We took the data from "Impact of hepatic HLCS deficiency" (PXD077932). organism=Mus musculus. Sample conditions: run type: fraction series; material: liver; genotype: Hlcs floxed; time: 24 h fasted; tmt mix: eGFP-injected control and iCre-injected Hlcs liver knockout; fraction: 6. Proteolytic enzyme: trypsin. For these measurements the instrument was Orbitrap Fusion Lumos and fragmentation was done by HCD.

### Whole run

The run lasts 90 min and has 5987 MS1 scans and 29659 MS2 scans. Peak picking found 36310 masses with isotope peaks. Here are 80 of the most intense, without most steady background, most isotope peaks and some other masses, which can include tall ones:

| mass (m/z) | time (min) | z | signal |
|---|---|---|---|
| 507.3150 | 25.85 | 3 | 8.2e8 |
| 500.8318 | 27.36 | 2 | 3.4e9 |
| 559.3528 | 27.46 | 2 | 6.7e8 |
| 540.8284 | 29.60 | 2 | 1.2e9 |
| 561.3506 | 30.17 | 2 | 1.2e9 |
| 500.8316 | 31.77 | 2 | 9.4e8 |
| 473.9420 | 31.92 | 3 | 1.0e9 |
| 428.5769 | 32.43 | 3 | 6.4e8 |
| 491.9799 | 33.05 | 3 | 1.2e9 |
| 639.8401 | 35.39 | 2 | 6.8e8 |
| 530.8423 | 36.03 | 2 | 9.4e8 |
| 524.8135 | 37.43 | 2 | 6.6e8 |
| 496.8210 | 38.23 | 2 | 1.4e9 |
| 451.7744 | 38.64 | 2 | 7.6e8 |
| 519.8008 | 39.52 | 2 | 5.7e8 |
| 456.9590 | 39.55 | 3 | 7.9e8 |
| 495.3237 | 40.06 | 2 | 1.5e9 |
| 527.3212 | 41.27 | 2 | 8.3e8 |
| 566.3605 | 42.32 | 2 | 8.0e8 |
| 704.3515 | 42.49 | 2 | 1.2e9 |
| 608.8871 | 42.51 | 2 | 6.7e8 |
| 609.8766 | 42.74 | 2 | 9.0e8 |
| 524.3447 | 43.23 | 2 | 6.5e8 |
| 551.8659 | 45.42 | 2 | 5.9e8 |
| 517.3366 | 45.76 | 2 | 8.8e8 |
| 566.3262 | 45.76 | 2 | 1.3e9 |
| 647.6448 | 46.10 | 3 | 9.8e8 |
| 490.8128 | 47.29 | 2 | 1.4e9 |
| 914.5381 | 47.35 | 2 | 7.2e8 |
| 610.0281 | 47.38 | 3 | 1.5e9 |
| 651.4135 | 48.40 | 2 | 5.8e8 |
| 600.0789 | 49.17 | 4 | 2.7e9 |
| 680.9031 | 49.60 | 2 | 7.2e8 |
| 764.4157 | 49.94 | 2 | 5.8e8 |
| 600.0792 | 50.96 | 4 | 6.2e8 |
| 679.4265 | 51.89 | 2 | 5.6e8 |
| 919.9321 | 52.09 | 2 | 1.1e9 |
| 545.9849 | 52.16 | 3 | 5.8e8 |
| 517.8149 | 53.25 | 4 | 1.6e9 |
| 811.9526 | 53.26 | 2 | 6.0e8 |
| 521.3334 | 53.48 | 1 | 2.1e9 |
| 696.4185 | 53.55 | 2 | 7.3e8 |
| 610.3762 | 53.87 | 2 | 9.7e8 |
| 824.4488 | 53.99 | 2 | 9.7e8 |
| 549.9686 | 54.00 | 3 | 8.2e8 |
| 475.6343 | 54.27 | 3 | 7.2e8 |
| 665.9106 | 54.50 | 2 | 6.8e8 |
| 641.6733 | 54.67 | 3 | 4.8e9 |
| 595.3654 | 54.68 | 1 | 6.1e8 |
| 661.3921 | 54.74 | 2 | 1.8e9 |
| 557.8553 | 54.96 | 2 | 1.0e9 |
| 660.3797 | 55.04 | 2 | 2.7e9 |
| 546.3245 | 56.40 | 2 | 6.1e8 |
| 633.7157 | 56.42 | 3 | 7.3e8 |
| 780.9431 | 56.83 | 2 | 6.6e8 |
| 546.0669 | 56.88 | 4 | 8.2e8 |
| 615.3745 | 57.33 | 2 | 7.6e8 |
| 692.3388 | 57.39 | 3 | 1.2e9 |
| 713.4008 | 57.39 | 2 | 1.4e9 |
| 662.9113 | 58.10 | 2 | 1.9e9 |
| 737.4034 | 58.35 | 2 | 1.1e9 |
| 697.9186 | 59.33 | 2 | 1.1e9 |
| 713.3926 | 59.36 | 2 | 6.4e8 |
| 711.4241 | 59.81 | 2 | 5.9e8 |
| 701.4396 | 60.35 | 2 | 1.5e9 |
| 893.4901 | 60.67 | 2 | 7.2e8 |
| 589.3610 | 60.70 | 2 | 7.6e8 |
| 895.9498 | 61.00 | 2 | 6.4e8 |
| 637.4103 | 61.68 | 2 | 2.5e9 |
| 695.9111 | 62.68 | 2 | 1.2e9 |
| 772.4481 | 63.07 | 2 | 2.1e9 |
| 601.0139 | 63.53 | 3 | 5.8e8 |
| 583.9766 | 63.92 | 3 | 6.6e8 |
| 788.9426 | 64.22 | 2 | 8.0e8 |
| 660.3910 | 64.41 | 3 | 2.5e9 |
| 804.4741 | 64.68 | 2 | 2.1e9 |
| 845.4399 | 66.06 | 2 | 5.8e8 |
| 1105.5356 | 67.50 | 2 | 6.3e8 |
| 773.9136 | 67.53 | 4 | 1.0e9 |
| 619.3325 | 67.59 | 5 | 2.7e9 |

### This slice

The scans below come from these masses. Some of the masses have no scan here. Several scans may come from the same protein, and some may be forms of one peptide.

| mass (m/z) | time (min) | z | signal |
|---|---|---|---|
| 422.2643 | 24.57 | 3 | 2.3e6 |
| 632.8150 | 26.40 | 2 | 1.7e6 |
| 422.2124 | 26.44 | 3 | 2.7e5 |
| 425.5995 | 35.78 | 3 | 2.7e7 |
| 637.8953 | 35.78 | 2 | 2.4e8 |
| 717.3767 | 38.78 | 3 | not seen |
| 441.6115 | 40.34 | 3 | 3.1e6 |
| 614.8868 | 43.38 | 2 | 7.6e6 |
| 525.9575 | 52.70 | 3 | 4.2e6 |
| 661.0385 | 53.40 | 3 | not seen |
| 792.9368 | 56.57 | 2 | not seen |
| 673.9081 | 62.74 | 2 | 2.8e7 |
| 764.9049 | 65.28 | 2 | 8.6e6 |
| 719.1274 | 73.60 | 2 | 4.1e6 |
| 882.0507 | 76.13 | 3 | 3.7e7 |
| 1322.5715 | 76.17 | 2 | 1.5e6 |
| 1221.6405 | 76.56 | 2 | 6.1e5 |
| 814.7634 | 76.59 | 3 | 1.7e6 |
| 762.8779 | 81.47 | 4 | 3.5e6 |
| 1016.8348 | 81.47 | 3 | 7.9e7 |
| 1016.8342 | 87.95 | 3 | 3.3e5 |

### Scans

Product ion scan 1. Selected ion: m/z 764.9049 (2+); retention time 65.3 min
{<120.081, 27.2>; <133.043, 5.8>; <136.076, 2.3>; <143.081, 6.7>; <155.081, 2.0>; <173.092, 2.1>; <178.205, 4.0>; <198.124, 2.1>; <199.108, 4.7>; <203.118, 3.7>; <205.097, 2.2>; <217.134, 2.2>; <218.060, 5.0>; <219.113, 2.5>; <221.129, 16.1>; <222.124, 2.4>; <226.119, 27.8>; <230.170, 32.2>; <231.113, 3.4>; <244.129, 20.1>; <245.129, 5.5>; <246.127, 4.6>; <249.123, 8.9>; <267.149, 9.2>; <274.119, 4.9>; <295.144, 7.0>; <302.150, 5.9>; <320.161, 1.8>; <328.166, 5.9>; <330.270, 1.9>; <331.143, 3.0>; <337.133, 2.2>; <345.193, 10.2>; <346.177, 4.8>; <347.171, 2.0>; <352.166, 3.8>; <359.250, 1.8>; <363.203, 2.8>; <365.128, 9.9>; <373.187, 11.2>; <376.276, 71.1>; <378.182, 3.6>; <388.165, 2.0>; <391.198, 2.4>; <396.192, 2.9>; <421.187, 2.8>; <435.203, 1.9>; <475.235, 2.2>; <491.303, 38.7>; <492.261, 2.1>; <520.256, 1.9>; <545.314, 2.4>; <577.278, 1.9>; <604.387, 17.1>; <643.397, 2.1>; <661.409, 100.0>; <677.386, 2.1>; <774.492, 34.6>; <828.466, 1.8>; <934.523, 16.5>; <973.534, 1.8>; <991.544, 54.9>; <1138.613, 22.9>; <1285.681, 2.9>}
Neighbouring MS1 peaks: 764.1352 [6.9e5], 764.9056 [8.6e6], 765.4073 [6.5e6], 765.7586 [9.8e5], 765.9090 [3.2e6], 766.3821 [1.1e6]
Putative IDs:
* AATFFGC[+57.0215]IGIDK[+229.1629], 0.99
Source protein: Adenosine kinase (Adk, P55264)
Peak annotations: y1 at 376.28 | y2 at 491.30 | y3 at 604.39 | y4 at 661.41 | y5 at 774.49 | y6 at 934.52 | y7 at 991.54 | y8 at 1138.61 | y9 at 1285.68 | b2 at 143.08 | b3 at 244.13 | b4 at 391.20 | y1-NH3 at 359.25 | y4-H2O at 643.40 | y7-H2O at 973.53 | b3-H2O at 226.12 | b4-H2O at 373.19 | b5-H2O at 520.26 | b6-H2O at 577.28 | a4 at 363.20 | internal AT-H2O at 155.08 | internal AT at 173.09 | internal FG at 205.10 | internal GC[+57.0215] at 218.06 | internal TF-CO at 221.13 | internal TF-H2O at 231.11 | internal TF at 249.12 | internal FF-CO at 267.15 | internal FF at 295.14 | internal ATF-H2O at 302.15 | internal ATF at 320.16 | internal GC[+57.0215]I at 331.14 | internal FFG at 352.17 | internal FGC[+57.0215] at 365.13 | internal TFF-H2O at 378.18 | internal GC[+57.0215]IG at 388.17 | internal TFF at 396.19 | imm. F at 120.08 | imm. C(cam) at 133.04 | cleaved tag at 230.17

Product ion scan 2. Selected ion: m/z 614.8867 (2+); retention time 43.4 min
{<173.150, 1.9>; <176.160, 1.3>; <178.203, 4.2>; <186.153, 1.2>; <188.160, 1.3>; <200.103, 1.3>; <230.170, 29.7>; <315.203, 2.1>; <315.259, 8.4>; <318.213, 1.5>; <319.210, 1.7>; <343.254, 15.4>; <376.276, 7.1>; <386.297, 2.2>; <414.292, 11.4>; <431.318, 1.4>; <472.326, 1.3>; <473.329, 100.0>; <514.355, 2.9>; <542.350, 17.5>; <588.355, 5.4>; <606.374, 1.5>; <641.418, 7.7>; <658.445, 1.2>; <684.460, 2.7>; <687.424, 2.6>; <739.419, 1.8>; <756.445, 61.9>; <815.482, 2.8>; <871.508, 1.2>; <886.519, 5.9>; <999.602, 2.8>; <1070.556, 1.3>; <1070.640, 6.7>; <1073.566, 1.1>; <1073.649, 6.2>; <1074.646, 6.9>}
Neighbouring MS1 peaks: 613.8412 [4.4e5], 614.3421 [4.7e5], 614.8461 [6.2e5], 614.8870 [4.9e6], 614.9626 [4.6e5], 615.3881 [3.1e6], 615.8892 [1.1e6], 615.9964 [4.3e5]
Putative IDs:
* [+229.1629]-LAQVDPK[+229.1629], 0.99
Source protein: START domain-containing protein 10 (Stard10, Q9JMD3)
Peak annotations: y1 at 376.28 | y2 at 473.33 | y3 at 588.36 | y4 at 687.42 | y5 at 815.48 | y6 at 886.52 | b1 at 343.25 | b2 at 414.29 | b3 at 542.35 | b4 at 641.42 | b5 at 756.45 | b5-NH3 at 739.42 | a1 at 315.26 | a2 at 386.30 | a3 at 514.36 | p-NH3 2+ at 606.37 | internal AQ at 200.10 | cleaved tag at 230.17

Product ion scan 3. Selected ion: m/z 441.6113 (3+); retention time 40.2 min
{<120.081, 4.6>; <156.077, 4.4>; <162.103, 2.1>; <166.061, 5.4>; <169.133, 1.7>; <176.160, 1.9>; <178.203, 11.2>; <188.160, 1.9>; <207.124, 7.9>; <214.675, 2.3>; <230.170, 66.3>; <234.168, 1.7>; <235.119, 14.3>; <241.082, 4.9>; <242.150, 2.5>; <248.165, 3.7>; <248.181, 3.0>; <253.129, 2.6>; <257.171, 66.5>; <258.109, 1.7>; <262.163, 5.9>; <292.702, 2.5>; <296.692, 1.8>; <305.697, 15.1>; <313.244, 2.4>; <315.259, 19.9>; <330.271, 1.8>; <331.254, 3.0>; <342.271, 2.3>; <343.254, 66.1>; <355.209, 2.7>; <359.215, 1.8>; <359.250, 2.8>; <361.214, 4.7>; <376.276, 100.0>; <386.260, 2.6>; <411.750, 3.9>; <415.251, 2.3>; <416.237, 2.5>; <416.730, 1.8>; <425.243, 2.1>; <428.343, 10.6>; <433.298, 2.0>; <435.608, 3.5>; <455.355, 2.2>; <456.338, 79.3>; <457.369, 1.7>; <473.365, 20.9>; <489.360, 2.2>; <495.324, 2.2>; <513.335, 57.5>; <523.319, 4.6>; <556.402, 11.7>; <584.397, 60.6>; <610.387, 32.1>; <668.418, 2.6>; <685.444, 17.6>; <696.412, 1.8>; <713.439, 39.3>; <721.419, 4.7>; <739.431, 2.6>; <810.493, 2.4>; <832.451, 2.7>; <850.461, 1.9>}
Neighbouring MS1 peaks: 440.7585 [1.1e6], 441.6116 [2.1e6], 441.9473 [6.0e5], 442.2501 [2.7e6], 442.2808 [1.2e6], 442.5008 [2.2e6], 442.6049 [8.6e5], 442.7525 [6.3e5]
Putative IDs:
* [+229.1629]-LIQEPHK[+229.1629], 0.99
Source protein: Adenosine kinase (Adk, P55264)
Peak annotations: y1 at 376.28 | y2 at 513.34 | y2 2+ at 257.17 | y3 at 610.39 | y3 2+ at 305.70 | y4 at 739.43 | b1 at 343.25 | b2 at 456.34 | b3 at 584.40 | b4 at 713.44 | b5 at 810.49 | y1-NH3 at 359.25 | y2-H2O at 495.32 | y4-H2O at 721.42 | y4-H2O 2+ at 361.21 | y5-NH3 at 850.46 | y5-H2O 2+ at 425.24 | b4-NH3 at 696.41 | a1 at 315.26 | a2 at 428.34 | a3 at 556.40 | a4 at 685.44 | p-H2O 3+ at 435.61 | internal PH-CO at 207.12 | internal PH at 235.12 | internal IQ at 242.15 | internal QE at 258.11 | cleaved tag at 230.17

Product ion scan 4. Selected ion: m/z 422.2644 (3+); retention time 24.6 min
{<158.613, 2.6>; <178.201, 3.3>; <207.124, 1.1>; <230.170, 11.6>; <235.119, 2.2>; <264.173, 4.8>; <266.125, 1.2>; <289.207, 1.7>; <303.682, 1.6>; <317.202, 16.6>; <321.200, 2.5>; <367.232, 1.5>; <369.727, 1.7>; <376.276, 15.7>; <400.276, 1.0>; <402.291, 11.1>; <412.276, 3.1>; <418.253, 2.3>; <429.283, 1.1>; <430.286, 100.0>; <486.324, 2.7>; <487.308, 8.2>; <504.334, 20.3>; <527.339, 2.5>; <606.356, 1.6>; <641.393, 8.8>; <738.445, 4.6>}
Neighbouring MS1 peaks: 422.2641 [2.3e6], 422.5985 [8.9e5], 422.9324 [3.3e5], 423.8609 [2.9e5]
Putative IDs:
* [+229.1629]-SLPPHQK[+229.1629], 0.99
Source protein: Dihydrolipoyllysine-residue acetyltransferase component of pyruvate dehydrogenase complex, mitochondrial (Dlat, Q8BMF4)
Peak annotations: y1 at 376.28 | y2 at 504.33 | y3 at 641.39 | y3 2+ at 321.20 | y4 at 738.45 | y4 2+ at 369.73 | y5 2+ at 418.25 | b1 at 317.20 | b2 at 430.29 | b3 at 527.34 | y2-H2O at 486.32 | y2-NH3 at 487.31 | b2-H2O at 412.28 | a1 at 289.21 | a2 at 402.29 | internal PH-CO at 207.12 | internal PH at 235.12 | internal HQ at 266.13 | cleaved tag at 230.17

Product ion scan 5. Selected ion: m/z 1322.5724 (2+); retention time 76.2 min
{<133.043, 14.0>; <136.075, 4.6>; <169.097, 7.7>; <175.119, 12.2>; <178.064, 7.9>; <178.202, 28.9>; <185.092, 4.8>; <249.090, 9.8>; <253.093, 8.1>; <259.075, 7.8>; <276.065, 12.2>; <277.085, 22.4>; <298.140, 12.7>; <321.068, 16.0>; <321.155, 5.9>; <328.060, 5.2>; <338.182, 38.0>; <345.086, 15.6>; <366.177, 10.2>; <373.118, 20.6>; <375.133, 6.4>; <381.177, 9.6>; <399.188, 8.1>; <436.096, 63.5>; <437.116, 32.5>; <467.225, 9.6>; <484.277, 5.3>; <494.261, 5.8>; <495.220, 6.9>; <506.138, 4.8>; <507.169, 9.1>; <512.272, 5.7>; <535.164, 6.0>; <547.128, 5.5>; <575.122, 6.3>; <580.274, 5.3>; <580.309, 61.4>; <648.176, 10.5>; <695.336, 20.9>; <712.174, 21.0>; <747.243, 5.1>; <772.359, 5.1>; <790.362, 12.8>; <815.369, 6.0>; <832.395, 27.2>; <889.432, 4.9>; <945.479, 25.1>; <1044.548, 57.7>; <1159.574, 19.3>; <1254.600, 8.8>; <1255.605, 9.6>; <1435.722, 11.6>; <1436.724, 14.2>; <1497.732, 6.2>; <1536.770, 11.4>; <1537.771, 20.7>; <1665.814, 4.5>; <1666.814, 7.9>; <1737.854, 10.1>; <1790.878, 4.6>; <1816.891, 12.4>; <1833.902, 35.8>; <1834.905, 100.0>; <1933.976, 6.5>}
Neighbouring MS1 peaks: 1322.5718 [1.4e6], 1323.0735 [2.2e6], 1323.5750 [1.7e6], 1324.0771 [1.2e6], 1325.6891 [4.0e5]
Putative IDs:
* M[+15.9949]EC[+57.0215]C[+57.0215]DVPAETLYDVLHDIEYR, 0.99
Source protein: START domain-containing protein 10 (Stard10, Q9JMD3)
Peak annotations: y1 at 175.12 | y2 at 338.18 | y3 at 467.23 | y4 at 580.31 | y5 at 695.34 | y6 at 832.40 | y7 at 945.48 | y8 at 1044.55 | y9 at 1159.57 | y11 at 1435.72 | y12 at 1536.77 | y13 at 1665.81 | y15 at 1833.90 | b2 at 277.09 | b3 at 437.12 | b5 at 712.17 | y2-NH3 at 321.16 | y6-NH3 at 815.37 | y15-NH3 at 1816.89 | b2-H2O at 259.08 | b3-CH4SO at 373.12 | b5-CH4SO at 648.18 | b6-CH4SO at 747.24 | a2 at 249.09 | internal PA at 169.10 | internal HD at 253.09 | internal C[+57.0215]D at 276.07 | internal PAE at 298.14 | internal C[+57.0215]C[+57.0215] at 321.07 | internal LHD at 366.18 | internal C[+57.0215]DV at 375.13 | internal PAET at 399.19 | internal C[+57.0215]C[+57.0215]D at 436.10 | internal HDIE at 495.22 | internal PAETL at 512.27 | internal C[+57.0215]C[+57.0215]DV at 535.16 | imm. C(cam) at 133.04 | imm. Y at 136.08 | y11 iso1 at 1436.72 | y12 iso1 at 1537.77 | y13 iso1 at 1666.81

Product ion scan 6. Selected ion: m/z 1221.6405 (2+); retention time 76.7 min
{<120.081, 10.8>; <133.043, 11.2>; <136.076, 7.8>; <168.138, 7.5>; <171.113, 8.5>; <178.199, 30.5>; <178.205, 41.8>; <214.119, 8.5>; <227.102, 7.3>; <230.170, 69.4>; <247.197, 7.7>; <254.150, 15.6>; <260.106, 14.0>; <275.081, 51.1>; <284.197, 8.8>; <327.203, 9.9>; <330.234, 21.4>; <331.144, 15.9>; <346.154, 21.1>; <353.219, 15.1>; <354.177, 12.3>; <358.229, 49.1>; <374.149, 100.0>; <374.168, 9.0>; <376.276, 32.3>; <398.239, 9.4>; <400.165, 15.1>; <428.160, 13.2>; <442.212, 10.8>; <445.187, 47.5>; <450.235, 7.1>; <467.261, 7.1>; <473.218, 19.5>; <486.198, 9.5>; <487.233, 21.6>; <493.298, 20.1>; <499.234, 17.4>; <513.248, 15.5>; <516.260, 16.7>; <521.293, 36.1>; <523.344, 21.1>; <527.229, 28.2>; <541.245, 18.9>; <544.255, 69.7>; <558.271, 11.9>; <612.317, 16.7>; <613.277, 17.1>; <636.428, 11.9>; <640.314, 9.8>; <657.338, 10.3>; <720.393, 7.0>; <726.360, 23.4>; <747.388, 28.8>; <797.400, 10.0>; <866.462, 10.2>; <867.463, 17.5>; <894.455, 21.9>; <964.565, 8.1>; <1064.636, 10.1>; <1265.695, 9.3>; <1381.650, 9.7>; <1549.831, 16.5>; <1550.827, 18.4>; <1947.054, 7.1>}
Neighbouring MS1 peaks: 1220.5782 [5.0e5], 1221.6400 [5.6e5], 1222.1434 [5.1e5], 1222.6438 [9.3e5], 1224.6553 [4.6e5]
Putative IDs:
* [+229.1629]-QYPEFPWSDVQAEIFK[+229.1629], 0.99
Source protein: Tubulin--tyrosine ligase-like protein 12 (Ttll12, Q3UDE2)
Peak annotations: y1 at 376.28 | y2 at 523.34 | y3 at 636.43 | y6 at 964.57 | y9 at 1265.70 | b1 at 358.23 | b2 at 521.29 | b4 at 747.39 | b5 at 894.46 | a1 at 330.23 | a2 at 493.30 | a5 at 866.46 | internal PWSD at 486.20 | imm. F at 120.08 | imm. Y at 136.08 | cleaved tag at 230.17

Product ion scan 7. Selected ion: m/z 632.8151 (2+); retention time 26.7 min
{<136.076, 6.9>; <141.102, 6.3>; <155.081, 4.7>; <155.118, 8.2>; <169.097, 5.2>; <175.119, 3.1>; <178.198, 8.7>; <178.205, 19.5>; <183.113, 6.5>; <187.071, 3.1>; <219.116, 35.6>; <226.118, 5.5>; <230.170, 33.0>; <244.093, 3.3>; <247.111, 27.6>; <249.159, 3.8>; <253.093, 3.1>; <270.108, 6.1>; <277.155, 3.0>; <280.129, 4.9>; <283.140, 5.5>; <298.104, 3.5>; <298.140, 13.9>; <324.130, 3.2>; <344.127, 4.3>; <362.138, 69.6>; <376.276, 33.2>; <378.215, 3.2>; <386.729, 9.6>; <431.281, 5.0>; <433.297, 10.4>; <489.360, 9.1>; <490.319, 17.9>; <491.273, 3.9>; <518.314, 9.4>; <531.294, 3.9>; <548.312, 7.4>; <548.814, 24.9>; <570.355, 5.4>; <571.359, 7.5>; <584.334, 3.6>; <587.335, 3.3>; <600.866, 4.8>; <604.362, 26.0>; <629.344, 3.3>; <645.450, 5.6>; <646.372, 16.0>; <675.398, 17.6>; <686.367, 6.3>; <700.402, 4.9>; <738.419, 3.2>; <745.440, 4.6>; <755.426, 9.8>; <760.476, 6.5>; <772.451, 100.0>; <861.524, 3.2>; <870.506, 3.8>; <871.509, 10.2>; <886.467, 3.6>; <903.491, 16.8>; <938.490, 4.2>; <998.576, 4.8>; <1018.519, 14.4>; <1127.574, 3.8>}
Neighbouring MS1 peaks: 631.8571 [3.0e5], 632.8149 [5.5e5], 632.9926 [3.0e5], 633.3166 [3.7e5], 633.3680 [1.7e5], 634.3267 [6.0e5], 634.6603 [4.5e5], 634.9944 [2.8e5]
Putative IDs:
* M[+15.9949]VDMPANNK[+229.1629], 0.99
Source protein: Methyltransferase-like 26 (Mettl26, Q9DCS2)
Peak annotations: y1 at 376.28 | y2 at 490.32 | y3 at 604.36 | y4 at 675.40 | y5 at 772.45 | y5 2+ at 386.73 | y6 at 903.49 | y7 at 1018.52 | b2 at 247.11 | b3 at 362.14 | y3-NH3 at 587.34 | y5-NH3 at 755.43 | y5-NH3 2+ at 378.22 | y6-NH3 at 886.47 | b2-CH4SO at 183.11 | b3-CH4SO at 298.14 | b3-H2O at 344.13 | a2 at 219.12 | internal PA-CO at 141.10 | internal PA at 169.10 | internal PAN at 283.14 | cleaved tag at 230.17

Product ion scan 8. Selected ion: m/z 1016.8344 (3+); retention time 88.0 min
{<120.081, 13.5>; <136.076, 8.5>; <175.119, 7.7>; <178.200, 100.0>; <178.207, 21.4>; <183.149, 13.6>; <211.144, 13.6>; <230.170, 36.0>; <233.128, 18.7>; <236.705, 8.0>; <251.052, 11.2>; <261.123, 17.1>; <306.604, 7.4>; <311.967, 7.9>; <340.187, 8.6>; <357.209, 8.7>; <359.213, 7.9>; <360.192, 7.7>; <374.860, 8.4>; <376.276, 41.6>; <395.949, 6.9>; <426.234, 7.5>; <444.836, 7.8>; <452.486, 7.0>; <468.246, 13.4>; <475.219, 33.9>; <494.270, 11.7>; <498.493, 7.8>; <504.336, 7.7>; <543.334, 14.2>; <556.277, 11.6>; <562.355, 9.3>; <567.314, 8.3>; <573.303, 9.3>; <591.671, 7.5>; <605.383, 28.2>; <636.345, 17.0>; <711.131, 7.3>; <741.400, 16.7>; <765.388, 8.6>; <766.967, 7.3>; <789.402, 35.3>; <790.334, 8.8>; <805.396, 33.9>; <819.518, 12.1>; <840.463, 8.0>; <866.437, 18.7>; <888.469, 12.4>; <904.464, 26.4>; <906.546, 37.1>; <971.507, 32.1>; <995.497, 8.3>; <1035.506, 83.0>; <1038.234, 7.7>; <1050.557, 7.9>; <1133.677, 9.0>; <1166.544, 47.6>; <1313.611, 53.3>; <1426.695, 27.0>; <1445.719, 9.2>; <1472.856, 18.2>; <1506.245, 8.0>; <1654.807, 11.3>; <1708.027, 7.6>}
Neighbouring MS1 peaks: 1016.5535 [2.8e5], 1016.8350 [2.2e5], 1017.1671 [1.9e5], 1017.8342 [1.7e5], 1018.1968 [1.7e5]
Putative IDs:
* [+229.1629]-EALMDVM[+15.9949]PYVDILFGNETEAATFAR, 0.50
* [+229.1629]-EALM[+15.9949]DVMPYVDILFGNETEAATFAR, 0.50
Source protein: Adenosine kinase (Adk, P55264)
Peak annotations (top candidate): y1 at 175.12 | y4 at 494.27 | y6 at 636.35 | y7 at 765.39 | y8 at 866.44 | y11 at 1166.54 | y12 at 1313.61 | y13 at 1426.70 | y15 at 1654.81 | b1 at 359.21 | b3 at 543.33 | b5 at 789.40 | b6 at 888.47 | b7 at 1035.51 | b7-CH4SO at 971.51 | b11-CH4SO at 1445.72 | p-CH4SO 3+ at 995.50 | internal PYV at 360.19 | internal PYVD at 475.22 | imm. F at 120.08 | imm. Y at 136.08 | cleaved tag at 230.17

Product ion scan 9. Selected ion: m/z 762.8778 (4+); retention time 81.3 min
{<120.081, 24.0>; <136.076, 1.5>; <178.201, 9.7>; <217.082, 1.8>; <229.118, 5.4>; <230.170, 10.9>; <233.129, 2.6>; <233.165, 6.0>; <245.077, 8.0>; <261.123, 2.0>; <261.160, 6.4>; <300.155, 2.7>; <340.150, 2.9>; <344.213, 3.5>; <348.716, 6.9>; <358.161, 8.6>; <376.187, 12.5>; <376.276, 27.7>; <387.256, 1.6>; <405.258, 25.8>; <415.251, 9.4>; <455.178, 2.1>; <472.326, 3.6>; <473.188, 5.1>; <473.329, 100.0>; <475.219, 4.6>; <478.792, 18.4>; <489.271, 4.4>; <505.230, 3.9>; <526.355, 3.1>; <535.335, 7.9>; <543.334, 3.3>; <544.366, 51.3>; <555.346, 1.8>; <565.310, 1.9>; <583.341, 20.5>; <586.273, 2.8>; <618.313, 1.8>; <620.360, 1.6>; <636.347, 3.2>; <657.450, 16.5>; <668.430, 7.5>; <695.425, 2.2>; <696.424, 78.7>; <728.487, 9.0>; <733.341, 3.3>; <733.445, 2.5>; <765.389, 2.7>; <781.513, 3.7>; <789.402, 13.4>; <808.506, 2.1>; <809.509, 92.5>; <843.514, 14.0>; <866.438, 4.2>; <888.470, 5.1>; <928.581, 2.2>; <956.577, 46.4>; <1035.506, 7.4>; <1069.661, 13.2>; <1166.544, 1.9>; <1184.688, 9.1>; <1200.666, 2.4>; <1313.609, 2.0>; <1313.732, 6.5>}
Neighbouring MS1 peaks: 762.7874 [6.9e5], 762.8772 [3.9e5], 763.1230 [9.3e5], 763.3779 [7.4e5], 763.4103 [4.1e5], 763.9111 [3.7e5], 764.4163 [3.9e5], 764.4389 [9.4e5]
Putative IDs:
* [+229.1629]-EALMDVM[+15.9949]PYVDILFGNETEAATFAR, 0.90
Source protein: Adenosine kinase (Adk, P55264)
Peak annotations: y5 at 565.31 | y6 at 636.35 | y7 at 765.39 | y8 at 866.44 | y11 at 1166.54 | y12 at 1313.61 | b3 at 543.33 | b5 at 789.40 | b6 at 888.47 | b7 at 1035.51 | imm. F at 120.08 | imm. Y at 136.08 | cleaved tag at 230.17

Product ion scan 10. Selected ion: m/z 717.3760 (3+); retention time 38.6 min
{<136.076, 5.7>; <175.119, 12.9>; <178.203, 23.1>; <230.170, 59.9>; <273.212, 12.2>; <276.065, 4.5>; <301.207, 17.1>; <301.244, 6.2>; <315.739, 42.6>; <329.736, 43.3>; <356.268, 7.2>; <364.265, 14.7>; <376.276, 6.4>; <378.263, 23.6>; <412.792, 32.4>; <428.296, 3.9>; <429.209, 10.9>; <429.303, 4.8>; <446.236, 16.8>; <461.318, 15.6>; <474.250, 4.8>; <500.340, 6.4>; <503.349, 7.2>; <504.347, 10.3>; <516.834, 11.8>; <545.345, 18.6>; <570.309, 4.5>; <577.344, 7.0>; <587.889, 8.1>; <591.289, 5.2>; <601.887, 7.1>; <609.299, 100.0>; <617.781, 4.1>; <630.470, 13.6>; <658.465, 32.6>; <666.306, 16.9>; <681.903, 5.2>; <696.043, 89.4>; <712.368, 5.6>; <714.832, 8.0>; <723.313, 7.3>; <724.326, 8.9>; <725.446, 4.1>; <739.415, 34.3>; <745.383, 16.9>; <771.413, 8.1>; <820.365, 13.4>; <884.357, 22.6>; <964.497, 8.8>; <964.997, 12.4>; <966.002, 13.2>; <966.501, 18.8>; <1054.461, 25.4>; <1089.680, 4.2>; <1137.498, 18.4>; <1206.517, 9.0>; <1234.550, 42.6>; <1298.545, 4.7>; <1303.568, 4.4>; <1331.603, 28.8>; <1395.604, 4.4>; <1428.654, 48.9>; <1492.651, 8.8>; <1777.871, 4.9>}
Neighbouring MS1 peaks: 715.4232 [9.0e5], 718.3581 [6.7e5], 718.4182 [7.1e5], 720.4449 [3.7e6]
Putative IDs:
* [+229.1629]-AK[+229.1629]PPPM[+15.9949]GLC[+57.0215]DYPSSR, 0.95
Source protein: Tubulin--tyrosine ligase-like protein 12 (Ttll12, Q3UDE2)
Peak annotations: y1 at 175.12 | y4 at 446.24 | y5 at 609.30 | y6 at 724.33 | y7 at 884.36 | y9 at 1054.46 | y11 at 1298.55 | y12 at 1395.60 | y13 at 1492.65 | b1 at 301.21 | b2 at 658.47 | b2 2+ at 329.74 | b3 2+ at 378.26 | b7 2+ at 577.34 | b10 2+ at 771.41 | y4-NH3 at 429.21 | y5-H2O at 591.29 | y10-CH4SO at 1137.50 | y11-CH4SO at 1234.55 | y12-CH4SO at 1331.60 | y13-CH4SO at 1428.65 | b7-CH4SO at 1089.68 | a1 at 273.21 | a2 at 630.47 | p-CH4SO 3+ at 696.04 | imm. Y at 136.08 | cleaved tag at 230.17

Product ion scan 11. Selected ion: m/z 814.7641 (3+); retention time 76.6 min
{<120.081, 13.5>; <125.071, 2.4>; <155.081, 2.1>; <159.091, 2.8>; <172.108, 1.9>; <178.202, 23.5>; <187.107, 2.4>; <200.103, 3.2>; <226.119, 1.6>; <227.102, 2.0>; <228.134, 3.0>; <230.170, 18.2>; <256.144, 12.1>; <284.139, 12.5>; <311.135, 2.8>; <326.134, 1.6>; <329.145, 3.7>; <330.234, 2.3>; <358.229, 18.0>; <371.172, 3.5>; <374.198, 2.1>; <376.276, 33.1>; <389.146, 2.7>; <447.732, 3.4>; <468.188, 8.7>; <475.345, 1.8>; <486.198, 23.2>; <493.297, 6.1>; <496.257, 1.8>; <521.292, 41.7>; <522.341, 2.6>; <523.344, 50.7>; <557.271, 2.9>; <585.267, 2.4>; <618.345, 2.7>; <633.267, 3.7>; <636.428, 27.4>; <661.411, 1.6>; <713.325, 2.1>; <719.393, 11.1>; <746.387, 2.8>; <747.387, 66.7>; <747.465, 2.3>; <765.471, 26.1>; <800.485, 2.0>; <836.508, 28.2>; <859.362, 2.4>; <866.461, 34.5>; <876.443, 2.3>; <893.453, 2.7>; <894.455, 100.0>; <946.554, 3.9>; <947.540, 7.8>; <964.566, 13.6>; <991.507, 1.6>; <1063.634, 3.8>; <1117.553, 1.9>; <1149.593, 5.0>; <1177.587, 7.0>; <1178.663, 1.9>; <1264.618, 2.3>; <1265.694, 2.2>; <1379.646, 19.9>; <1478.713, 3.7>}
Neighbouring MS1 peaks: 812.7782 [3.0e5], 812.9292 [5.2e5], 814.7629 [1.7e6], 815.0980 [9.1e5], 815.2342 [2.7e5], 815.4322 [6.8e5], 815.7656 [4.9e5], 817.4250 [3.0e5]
Same neutral mass as scan 6, at another charge and at about the same time. Recurring here: scan 6's b2, b4, b5, y1, y2, y3, y6 and y9.
Putative IDs:
* [+229.1629]-QYPEFPWSDVQAEIFK[+229.1629], 0.99
Source protein: Tubulin--tyrosine ligase-like protein 12 (Ttll12, Q3UDE2)
Peak annotations: y1 at 376.28 | y2 at 523.34 | y3 at 636.43 | y4 at 765.47 | y5 at 836.51 | y6 at 964.57 | y7 at 1063.63 | y8 at 1178.66 | y9 at 1265.69 | b1 at 358.23 | b2 at 521.29 | b3 at 618.35 | b4 at 747.39 | b5 at 894.46 | b6 at 991.51 | b7 at 1177.59 | b8 at 1264.62 | b9 at 1379.65 | b10 at 1478.71 | y4-H2O at 747.47 | y6-H2O at 946.55 | y6-NH3 at 947.54 | b5-H2O at 876.44 | a1 at 330.23 | a2 at 493.30 | a4 at 719.39 | a5 at 866.46 | a7 at 1149.59 | internal QA-CO at 172.11 | internal QA at 200.10 | internal PE at 227.10 | internal VQ at 228.13 | internal PW-CO at 256.14 | internal PW at 284.14 | internal QAE-H2O at 311.14 | internal QAE at 329.15 | internal PWS at 371.17 | internal WSD at 389.15 | internal PWSD at 486.20 | internal PWSDV at 585.27 | internal PWSDVQ at 713.33 | imm. F at 120.08 | imm. W at 159.09 | cleaved tag at 230.17

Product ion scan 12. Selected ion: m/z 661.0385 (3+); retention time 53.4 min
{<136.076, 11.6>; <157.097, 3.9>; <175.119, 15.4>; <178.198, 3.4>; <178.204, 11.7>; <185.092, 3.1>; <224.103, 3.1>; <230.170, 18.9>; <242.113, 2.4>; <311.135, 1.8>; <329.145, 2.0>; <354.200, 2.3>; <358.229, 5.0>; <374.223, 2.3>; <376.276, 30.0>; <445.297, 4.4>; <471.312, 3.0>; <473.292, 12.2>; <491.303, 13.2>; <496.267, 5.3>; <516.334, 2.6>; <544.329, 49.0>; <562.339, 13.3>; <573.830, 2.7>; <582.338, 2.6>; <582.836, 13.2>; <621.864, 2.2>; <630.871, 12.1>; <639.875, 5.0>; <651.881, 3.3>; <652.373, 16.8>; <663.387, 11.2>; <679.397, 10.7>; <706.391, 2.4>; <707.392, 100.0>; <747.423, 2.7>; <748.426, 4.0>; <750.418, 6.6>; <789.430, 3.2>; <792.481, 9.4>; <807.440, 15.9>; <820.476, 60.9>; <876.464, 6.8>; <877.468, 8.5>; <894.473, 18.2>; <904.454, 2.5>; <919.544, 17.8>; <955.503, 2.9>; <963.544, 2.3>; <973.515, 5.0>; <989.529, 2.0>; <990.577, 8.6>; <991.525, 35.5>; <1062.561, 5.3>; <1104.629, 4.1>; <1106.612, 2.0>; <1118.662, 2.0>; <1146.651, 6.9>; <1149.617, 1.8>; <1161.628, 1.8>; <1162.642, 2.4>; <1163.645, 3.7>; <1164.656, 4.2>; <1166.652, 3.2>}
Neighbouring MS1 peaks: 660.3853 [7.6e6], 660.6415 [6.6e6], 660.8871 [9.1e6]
Putative IDs:
* [+229.1629]-SGVAYIVAPSGSTADK[+229.1629], 0.99
Source protein: Bifunctional purine biosynthesis protein ATIC (Atic, Q9CWJ9)
Peak annotations: y1 at 376.28 | y2 at 491.30 | y3 at 562.34 | y4 at 663.39 | y5 at 750.42 | y6 at 807.44 | y7 at 894.47 | y8 at 991.53 | y8 2+ at 496.27 | y9 at 1062.56 | y10 at 1161.63 | b2 at 374.22 | b3 at 473.29 | b4 at 544.33 | b5 at 707.39 | b6 at 820.48 | b7 at 919.54 | b8 at 990.58 | y6-H2O at 789.43 | y7-H2O at 876.46 | y8-H2O at 973.52 | a3 at 445.30 | a4 at 516.33 | a5 at 679.40 | a6 at 792.48 | internal GV at 157.10 | internal PS at 185.09 | internal PSG-H2O at 224.10 | internal PSG at 242.11 | internal PSGS at 329.15 | imm. Y at 136.08 | cleaved tag at 230.17

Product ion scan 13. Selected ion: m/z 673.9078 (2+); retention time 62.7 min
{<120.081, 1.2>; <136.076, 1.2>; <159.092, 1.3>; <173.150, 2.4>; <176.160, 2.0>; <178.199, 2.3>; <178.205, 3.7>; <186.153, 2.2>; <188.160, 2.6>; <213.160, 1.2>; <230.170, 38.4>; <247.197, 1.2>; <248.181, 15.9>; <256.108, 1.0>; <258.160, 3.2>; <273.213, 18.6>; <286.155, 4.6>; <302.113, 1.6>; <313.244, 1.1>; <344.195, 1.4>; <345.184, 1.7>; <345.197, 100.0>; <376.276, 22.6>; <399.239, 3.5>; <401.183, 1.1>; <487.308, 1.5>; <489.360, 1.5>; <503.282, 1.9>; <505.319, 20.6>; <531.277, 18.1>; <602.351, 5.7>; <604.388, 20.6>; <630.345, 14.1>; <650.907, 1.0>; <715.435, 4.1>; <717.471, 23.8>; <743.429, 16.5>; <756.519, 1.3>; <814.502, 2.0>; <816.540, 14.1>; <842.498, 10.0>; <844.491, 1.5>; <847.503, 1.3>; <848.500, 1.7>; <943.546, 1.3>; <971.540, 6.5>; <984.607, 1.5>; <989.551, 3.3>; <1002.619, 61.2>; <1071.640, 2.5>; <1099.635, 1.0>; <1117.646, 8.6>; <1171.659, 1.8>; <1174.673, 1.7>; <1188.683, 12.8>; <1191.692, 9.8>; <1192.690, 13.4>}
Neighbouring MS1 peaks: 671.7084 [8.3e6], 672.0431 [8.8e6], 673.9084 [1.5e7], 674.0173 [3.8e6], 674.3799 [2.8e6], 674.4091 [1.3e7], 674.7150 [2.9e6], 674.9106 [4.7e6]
Putative IDs:
* [+229.1629]-N[+0.9840]WVLVEK[+229.1629], 0.99
Source protein: Adenosine kinase (Adk, P55264)
Peak annotations: y1 at 376.28 | y2 at 505.32 | y3 at 604.39 | y4 at 717.47 | y5 at 816.54 | y6 at 1002.62 | b1 at 345.20 | b2 at 531.28 | b3 at 630.35 | b4 at 743.43 | b5 at 842.50 | b6 at 971.54 | y2-H2O at 487.31 | y6-H2O at 984.61 | a2 at 503.28 | a3 at 602.35 | a4 at 715.44 | a5 at 814.50 | a6 at 943.55 | internal VL at 213.16 | internal WV-CO at 258.16 | internal WV at 286.16 | internal WVL at 399.24 | imm. W at 159.09 | cleaved tag at 230.17

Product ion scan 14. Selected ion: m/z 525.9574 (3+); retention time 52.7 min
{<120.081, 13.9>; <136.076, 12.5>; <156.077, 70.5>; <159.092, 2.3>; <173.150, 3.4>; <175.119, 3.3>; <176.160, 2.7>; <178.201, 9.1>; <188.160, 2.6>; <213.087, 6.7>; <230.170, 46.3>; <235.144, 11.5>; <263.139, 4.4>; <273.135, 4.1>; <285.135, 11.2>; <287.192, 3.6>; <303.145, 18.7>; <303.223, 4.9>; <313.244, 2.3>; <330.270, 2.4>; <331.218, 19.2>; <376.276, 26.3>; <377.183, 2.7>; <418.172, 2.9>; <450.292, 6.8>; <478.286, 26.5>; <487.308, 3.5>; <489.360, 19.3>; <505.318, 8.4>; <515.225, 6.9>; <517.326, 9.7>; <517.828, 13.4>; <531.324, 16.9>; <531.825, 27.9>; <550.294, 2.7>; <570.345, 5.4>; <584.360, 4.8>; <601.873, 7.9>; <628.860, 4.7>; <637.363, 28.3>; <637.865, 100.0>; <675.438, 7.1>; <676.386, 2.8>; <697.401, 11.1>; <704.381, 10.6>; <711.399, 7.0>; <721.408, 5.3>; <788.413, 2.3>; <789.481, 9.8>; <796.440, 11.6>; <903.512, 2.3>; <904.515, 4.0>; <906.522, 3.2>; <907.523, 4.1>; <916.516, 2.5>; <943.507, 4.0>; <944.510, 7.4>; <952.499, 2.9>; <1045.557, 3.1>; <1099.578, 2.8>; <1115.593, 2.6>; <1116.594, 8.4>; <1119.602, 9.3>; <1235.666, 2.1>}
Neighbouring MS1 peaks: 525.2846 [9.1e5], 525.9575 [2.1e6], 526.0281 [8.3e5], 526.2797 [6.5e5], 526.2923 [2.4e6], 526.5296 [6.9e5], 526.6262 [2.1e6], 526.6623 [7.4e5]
Putative IDs:
* [+229.1629]-TFPEK[+229.1629]PDFH, 0.99
Source protein: Adenosine kinase (Adk, P55264)
Peak annotations: y1 at 156.08 | y2 at 303.15 | y3 at 418.17 | y4 at 515.23 | b1 at 331.22 | b2 at 478.29 | b4 at 704.38 | b5 2+ at 531.32 | b7 2+ at 637.36 | y2-H2O at 285.14 | a1 at 303.22 | a2 at 450.29 | a4 at 676.39 | internal K[+229.1629]PD at 570.35 | internal PEK[+229.1629] at 584.36 | internal PEK[+229.1629]PD at 796.44 | internal PEK[+229.1629]PDF at 943.51 | imm. F at 120.08 | cleaved tag at 230.17

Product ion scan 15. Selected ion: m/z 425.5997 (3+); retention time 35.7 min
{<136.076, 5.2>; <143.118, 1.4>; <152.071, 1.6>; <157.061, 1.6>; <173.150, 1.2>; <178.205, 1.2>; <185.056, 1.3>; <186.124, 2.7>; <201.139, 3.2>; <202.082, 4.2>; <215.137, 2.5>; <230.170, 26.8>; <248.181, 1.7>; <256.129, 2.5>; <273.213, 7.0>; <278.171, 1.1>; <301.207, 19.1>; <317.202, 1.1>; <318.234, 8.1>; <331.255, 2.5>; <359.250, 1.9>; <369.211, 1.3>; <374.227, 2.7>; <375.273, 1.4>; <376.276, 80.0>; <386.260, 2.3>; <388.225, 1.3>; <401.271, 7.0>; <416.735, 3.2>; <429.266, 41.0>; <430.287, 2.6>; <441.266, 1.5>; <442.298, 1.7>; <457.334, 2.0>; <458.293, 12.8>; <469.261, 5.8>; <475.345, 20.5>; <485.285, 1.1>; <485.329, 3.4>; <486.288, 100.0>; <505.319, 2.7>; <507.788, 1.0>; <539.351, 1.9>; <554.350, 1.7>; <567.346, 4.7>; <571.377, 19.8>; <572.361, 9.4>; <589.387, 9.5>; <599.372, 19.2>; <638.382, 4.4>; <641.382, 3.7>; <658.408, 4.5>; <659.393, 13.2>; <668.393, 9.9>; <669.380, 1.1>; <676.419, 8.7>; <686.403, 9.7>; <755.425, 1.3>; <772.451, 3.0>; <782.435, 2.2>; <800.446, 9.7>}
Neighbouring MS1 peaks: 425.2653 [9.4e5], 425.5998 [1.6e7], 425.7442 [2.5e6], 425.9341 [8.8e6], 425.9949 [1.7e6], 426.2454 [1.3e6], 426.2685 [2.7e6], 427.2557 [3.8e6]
Putative IDs:
* [+229.1629]-AQGLSNVK[+229.1629], 0.99
Source protein: Methyltransferase-like 26 (Mettl26, Q9DCS2)
Peak annotations: y1 at 376.28 | y2 at 475.35 | y3 at 589.39 | y4 at 676.42 | b1 at 301.21 | b2 at 429.27 | b3 at 486.29 | b4 at 599.37 | b5 at 686.40 | b6 at 800.45 | y1-NH3 at 359.25 | y2-H2O at 457.33 | y3-H2O at 571.38 | y3-NH3 at 572.36 | y4-H2O at 658.41 | y4-NH3 at 659.39 | b3-NH3 at 469.26 | b5-H2O at 668.39 | b5-NH3 at 669.38 | b6-H2O at 782.44 | a1 at 273.21 | a2 at 401.27 | a3 at 458.29 | a6 at 772.45 | internal SN at 202.08 | cleaved tag at 230.17

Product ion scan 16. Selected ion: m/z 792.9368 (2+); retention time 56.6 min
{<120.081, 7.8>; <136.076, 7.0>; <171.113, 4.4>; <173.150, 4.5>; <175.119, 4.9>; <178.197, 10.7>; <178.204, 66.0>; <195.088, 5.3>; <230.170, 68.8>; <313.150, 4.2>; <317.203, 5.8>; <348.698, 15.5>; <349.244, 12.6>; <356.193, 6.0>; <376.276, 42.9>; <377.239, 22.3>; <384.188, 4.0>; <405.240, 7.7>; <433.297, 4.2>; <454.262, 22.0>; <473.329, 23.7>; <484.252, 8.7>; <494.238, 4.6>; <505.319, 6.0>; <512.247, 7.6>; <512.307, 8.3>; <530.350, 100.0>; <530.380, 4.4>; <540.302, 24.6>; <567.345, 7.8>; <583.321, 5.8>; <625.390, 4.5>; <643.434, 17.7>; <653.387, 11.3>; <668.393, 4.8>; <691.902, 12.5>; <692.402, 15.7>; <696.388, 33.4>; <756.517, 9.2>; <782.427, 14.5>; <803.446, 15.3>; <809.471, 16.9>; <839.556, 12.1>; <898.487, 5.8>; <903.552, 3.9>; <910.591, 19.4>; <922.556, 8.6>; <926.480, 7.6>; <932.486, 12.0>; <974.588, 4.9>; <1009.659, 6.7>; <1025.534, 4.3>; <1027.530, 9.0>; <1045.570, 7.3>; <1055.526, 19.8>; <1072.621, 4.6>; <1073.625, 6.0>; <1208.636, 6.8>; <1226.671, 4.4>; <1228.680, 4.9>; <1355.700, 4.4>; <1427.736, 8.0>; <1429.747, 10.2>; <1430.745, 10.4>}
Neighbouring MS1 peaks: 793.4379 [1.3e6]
Putative IDs:
* [+229.1629]-FYIEGSEPGK[+229.1629], 0.99
Source protein: Mitochondrial import inner membrane translocase subunit Tim21 (Timm21, Q8CCM6)
Peak annotations: y1 at 376.28 | y2 at 433.30 | y3 at 530.35 | y6 at 803.45 | y7 at 932.49 | y8 at 1045.57 | y9 at 1208.64 | b1 at 377.24 | b2 at 540.30 | b3 at 653.39 | b4 at 782.43 | b6 at 926.48 | b7 at 1055.53 | a1 at 349.24 | a2 at 512.31 | a3 at 625.39 | a6 at 898.49 | a7 at 1027.53 | imm. F at 120.08 | imm. Y at 136.08 | cleaved tag at 230.17

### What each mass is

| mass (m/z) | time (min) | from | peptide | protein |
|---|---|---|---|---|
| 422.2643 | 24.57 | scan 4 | [+229.1629]-SLPPHQK[+229.1629] | Dlat |
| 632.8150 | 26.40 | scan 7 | M[+15.9949]VDMPANNK[+229.1629] | Mettl26 |
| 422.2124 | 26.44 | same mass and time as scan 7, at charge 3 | M[+15.9949]VDMPANNK[+229.1629] | Mettl26 |
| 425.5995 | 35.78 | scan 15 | [+229.1629]-AQGLSNVK[+229.1629] | Mettl26 |
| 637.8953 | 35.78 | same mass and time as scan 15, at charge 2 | [+229.1629]-AQGLSNVK[+229.1629] | Mettl26 |
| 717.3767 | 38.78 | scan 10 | [+229.1629]-AK[+229.1629]PPPM[+15.9949]GLC[+57.0215]DYPSSR | Ttll12 |
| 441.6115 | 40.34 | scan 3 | [+229.1629]-LIQEPHK[+229.1629] | Adk |
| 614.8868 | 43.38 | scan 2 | [+229.1629]-LAQVDPK[+229.1629] | Stard10 |
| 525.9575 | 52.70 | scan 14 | [+229.1629]-TFPEK[+229.1629]PDFH | Adk |
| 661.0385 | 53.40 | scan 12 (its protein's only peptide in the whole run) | [+229.1629]-SGVAYIVAPSGSTADK[+229.1629] | Atic (rests on one peptide) |
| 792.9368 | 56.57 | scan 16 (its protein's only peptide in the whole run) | [+229.1629]-FYIEGSEPGK[+229.1629] | Timm21 (rests on one peptide) |
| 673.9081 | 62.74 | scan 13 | [+229.1629]-N[+0.9840]WVLVEK[+229.1629] | Adk |
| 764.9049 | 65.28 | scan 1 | AATFFGC[+57.0215]IGIDK[+229.1629] | Adk |
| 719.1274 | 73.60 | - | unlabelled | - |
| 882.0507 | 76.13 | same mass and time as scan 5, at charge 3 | M[+15.9949]EC[+57.0215]C[+57.0215]DVPAETLYDVLHDIEYR | Stard10 |
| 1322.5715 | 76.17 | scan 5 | M[+15.9949]EC[+57.0215]C[+57.0215]DVPAETLYDVLHDIEYR | Stard10 |
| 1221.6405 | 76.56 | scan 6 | [+229.1629]-QYPEFPWSDVQAEIFK[+229.1629] | Ttll12 |
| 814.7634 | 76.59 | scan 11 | [+229.1629]-QYPEFPWSDVQAEIFK[+229.1629] | Ttll12 |
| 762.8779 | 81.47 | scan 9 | [+229.1629]-EALMDVM[+15.9949]PYVDILFGNETEAATFAR | Adk |
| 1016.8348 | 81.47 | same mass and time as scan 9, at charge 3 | [+229.1629]-EALMDVM[+15.9949]PYVDILFGNETEAATFAR | Adk |
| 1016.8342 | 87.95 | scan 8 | [+229.1629]-EALMDVM[+15.9949]PYVDILFGNETEAATFAR (site uncertain) | Adk |

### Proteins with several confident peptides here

- Scans 1, 3, 8, 9, 13 and 14: 5 peptides of Adenosine kinase (Adk, P55264). These scans cover residues 92-110, 171-177, 224-248 and 353-361 of its 361 residues.
- Scans 2 and 5: 2 peptides of START domain-containing protein 10 (Stard10, Q9JMD3). These scans cover residues 72-92 and 186-192 of its 291 residues.
- Scans 6, 10 and 11: 2 peptides of Tubulin--tyrosine ligase-like protein 12 (Ttll12, Q3UDE2). These scans cover residues 533-548 and 559-573 of its 639 residues.
- Scans 7 and 15: 2 peptides of Methyltransferase-like 26 (Mettl26, Q9DCS2). These scans cover residues 73-80 and 189-197 of its 204 residues.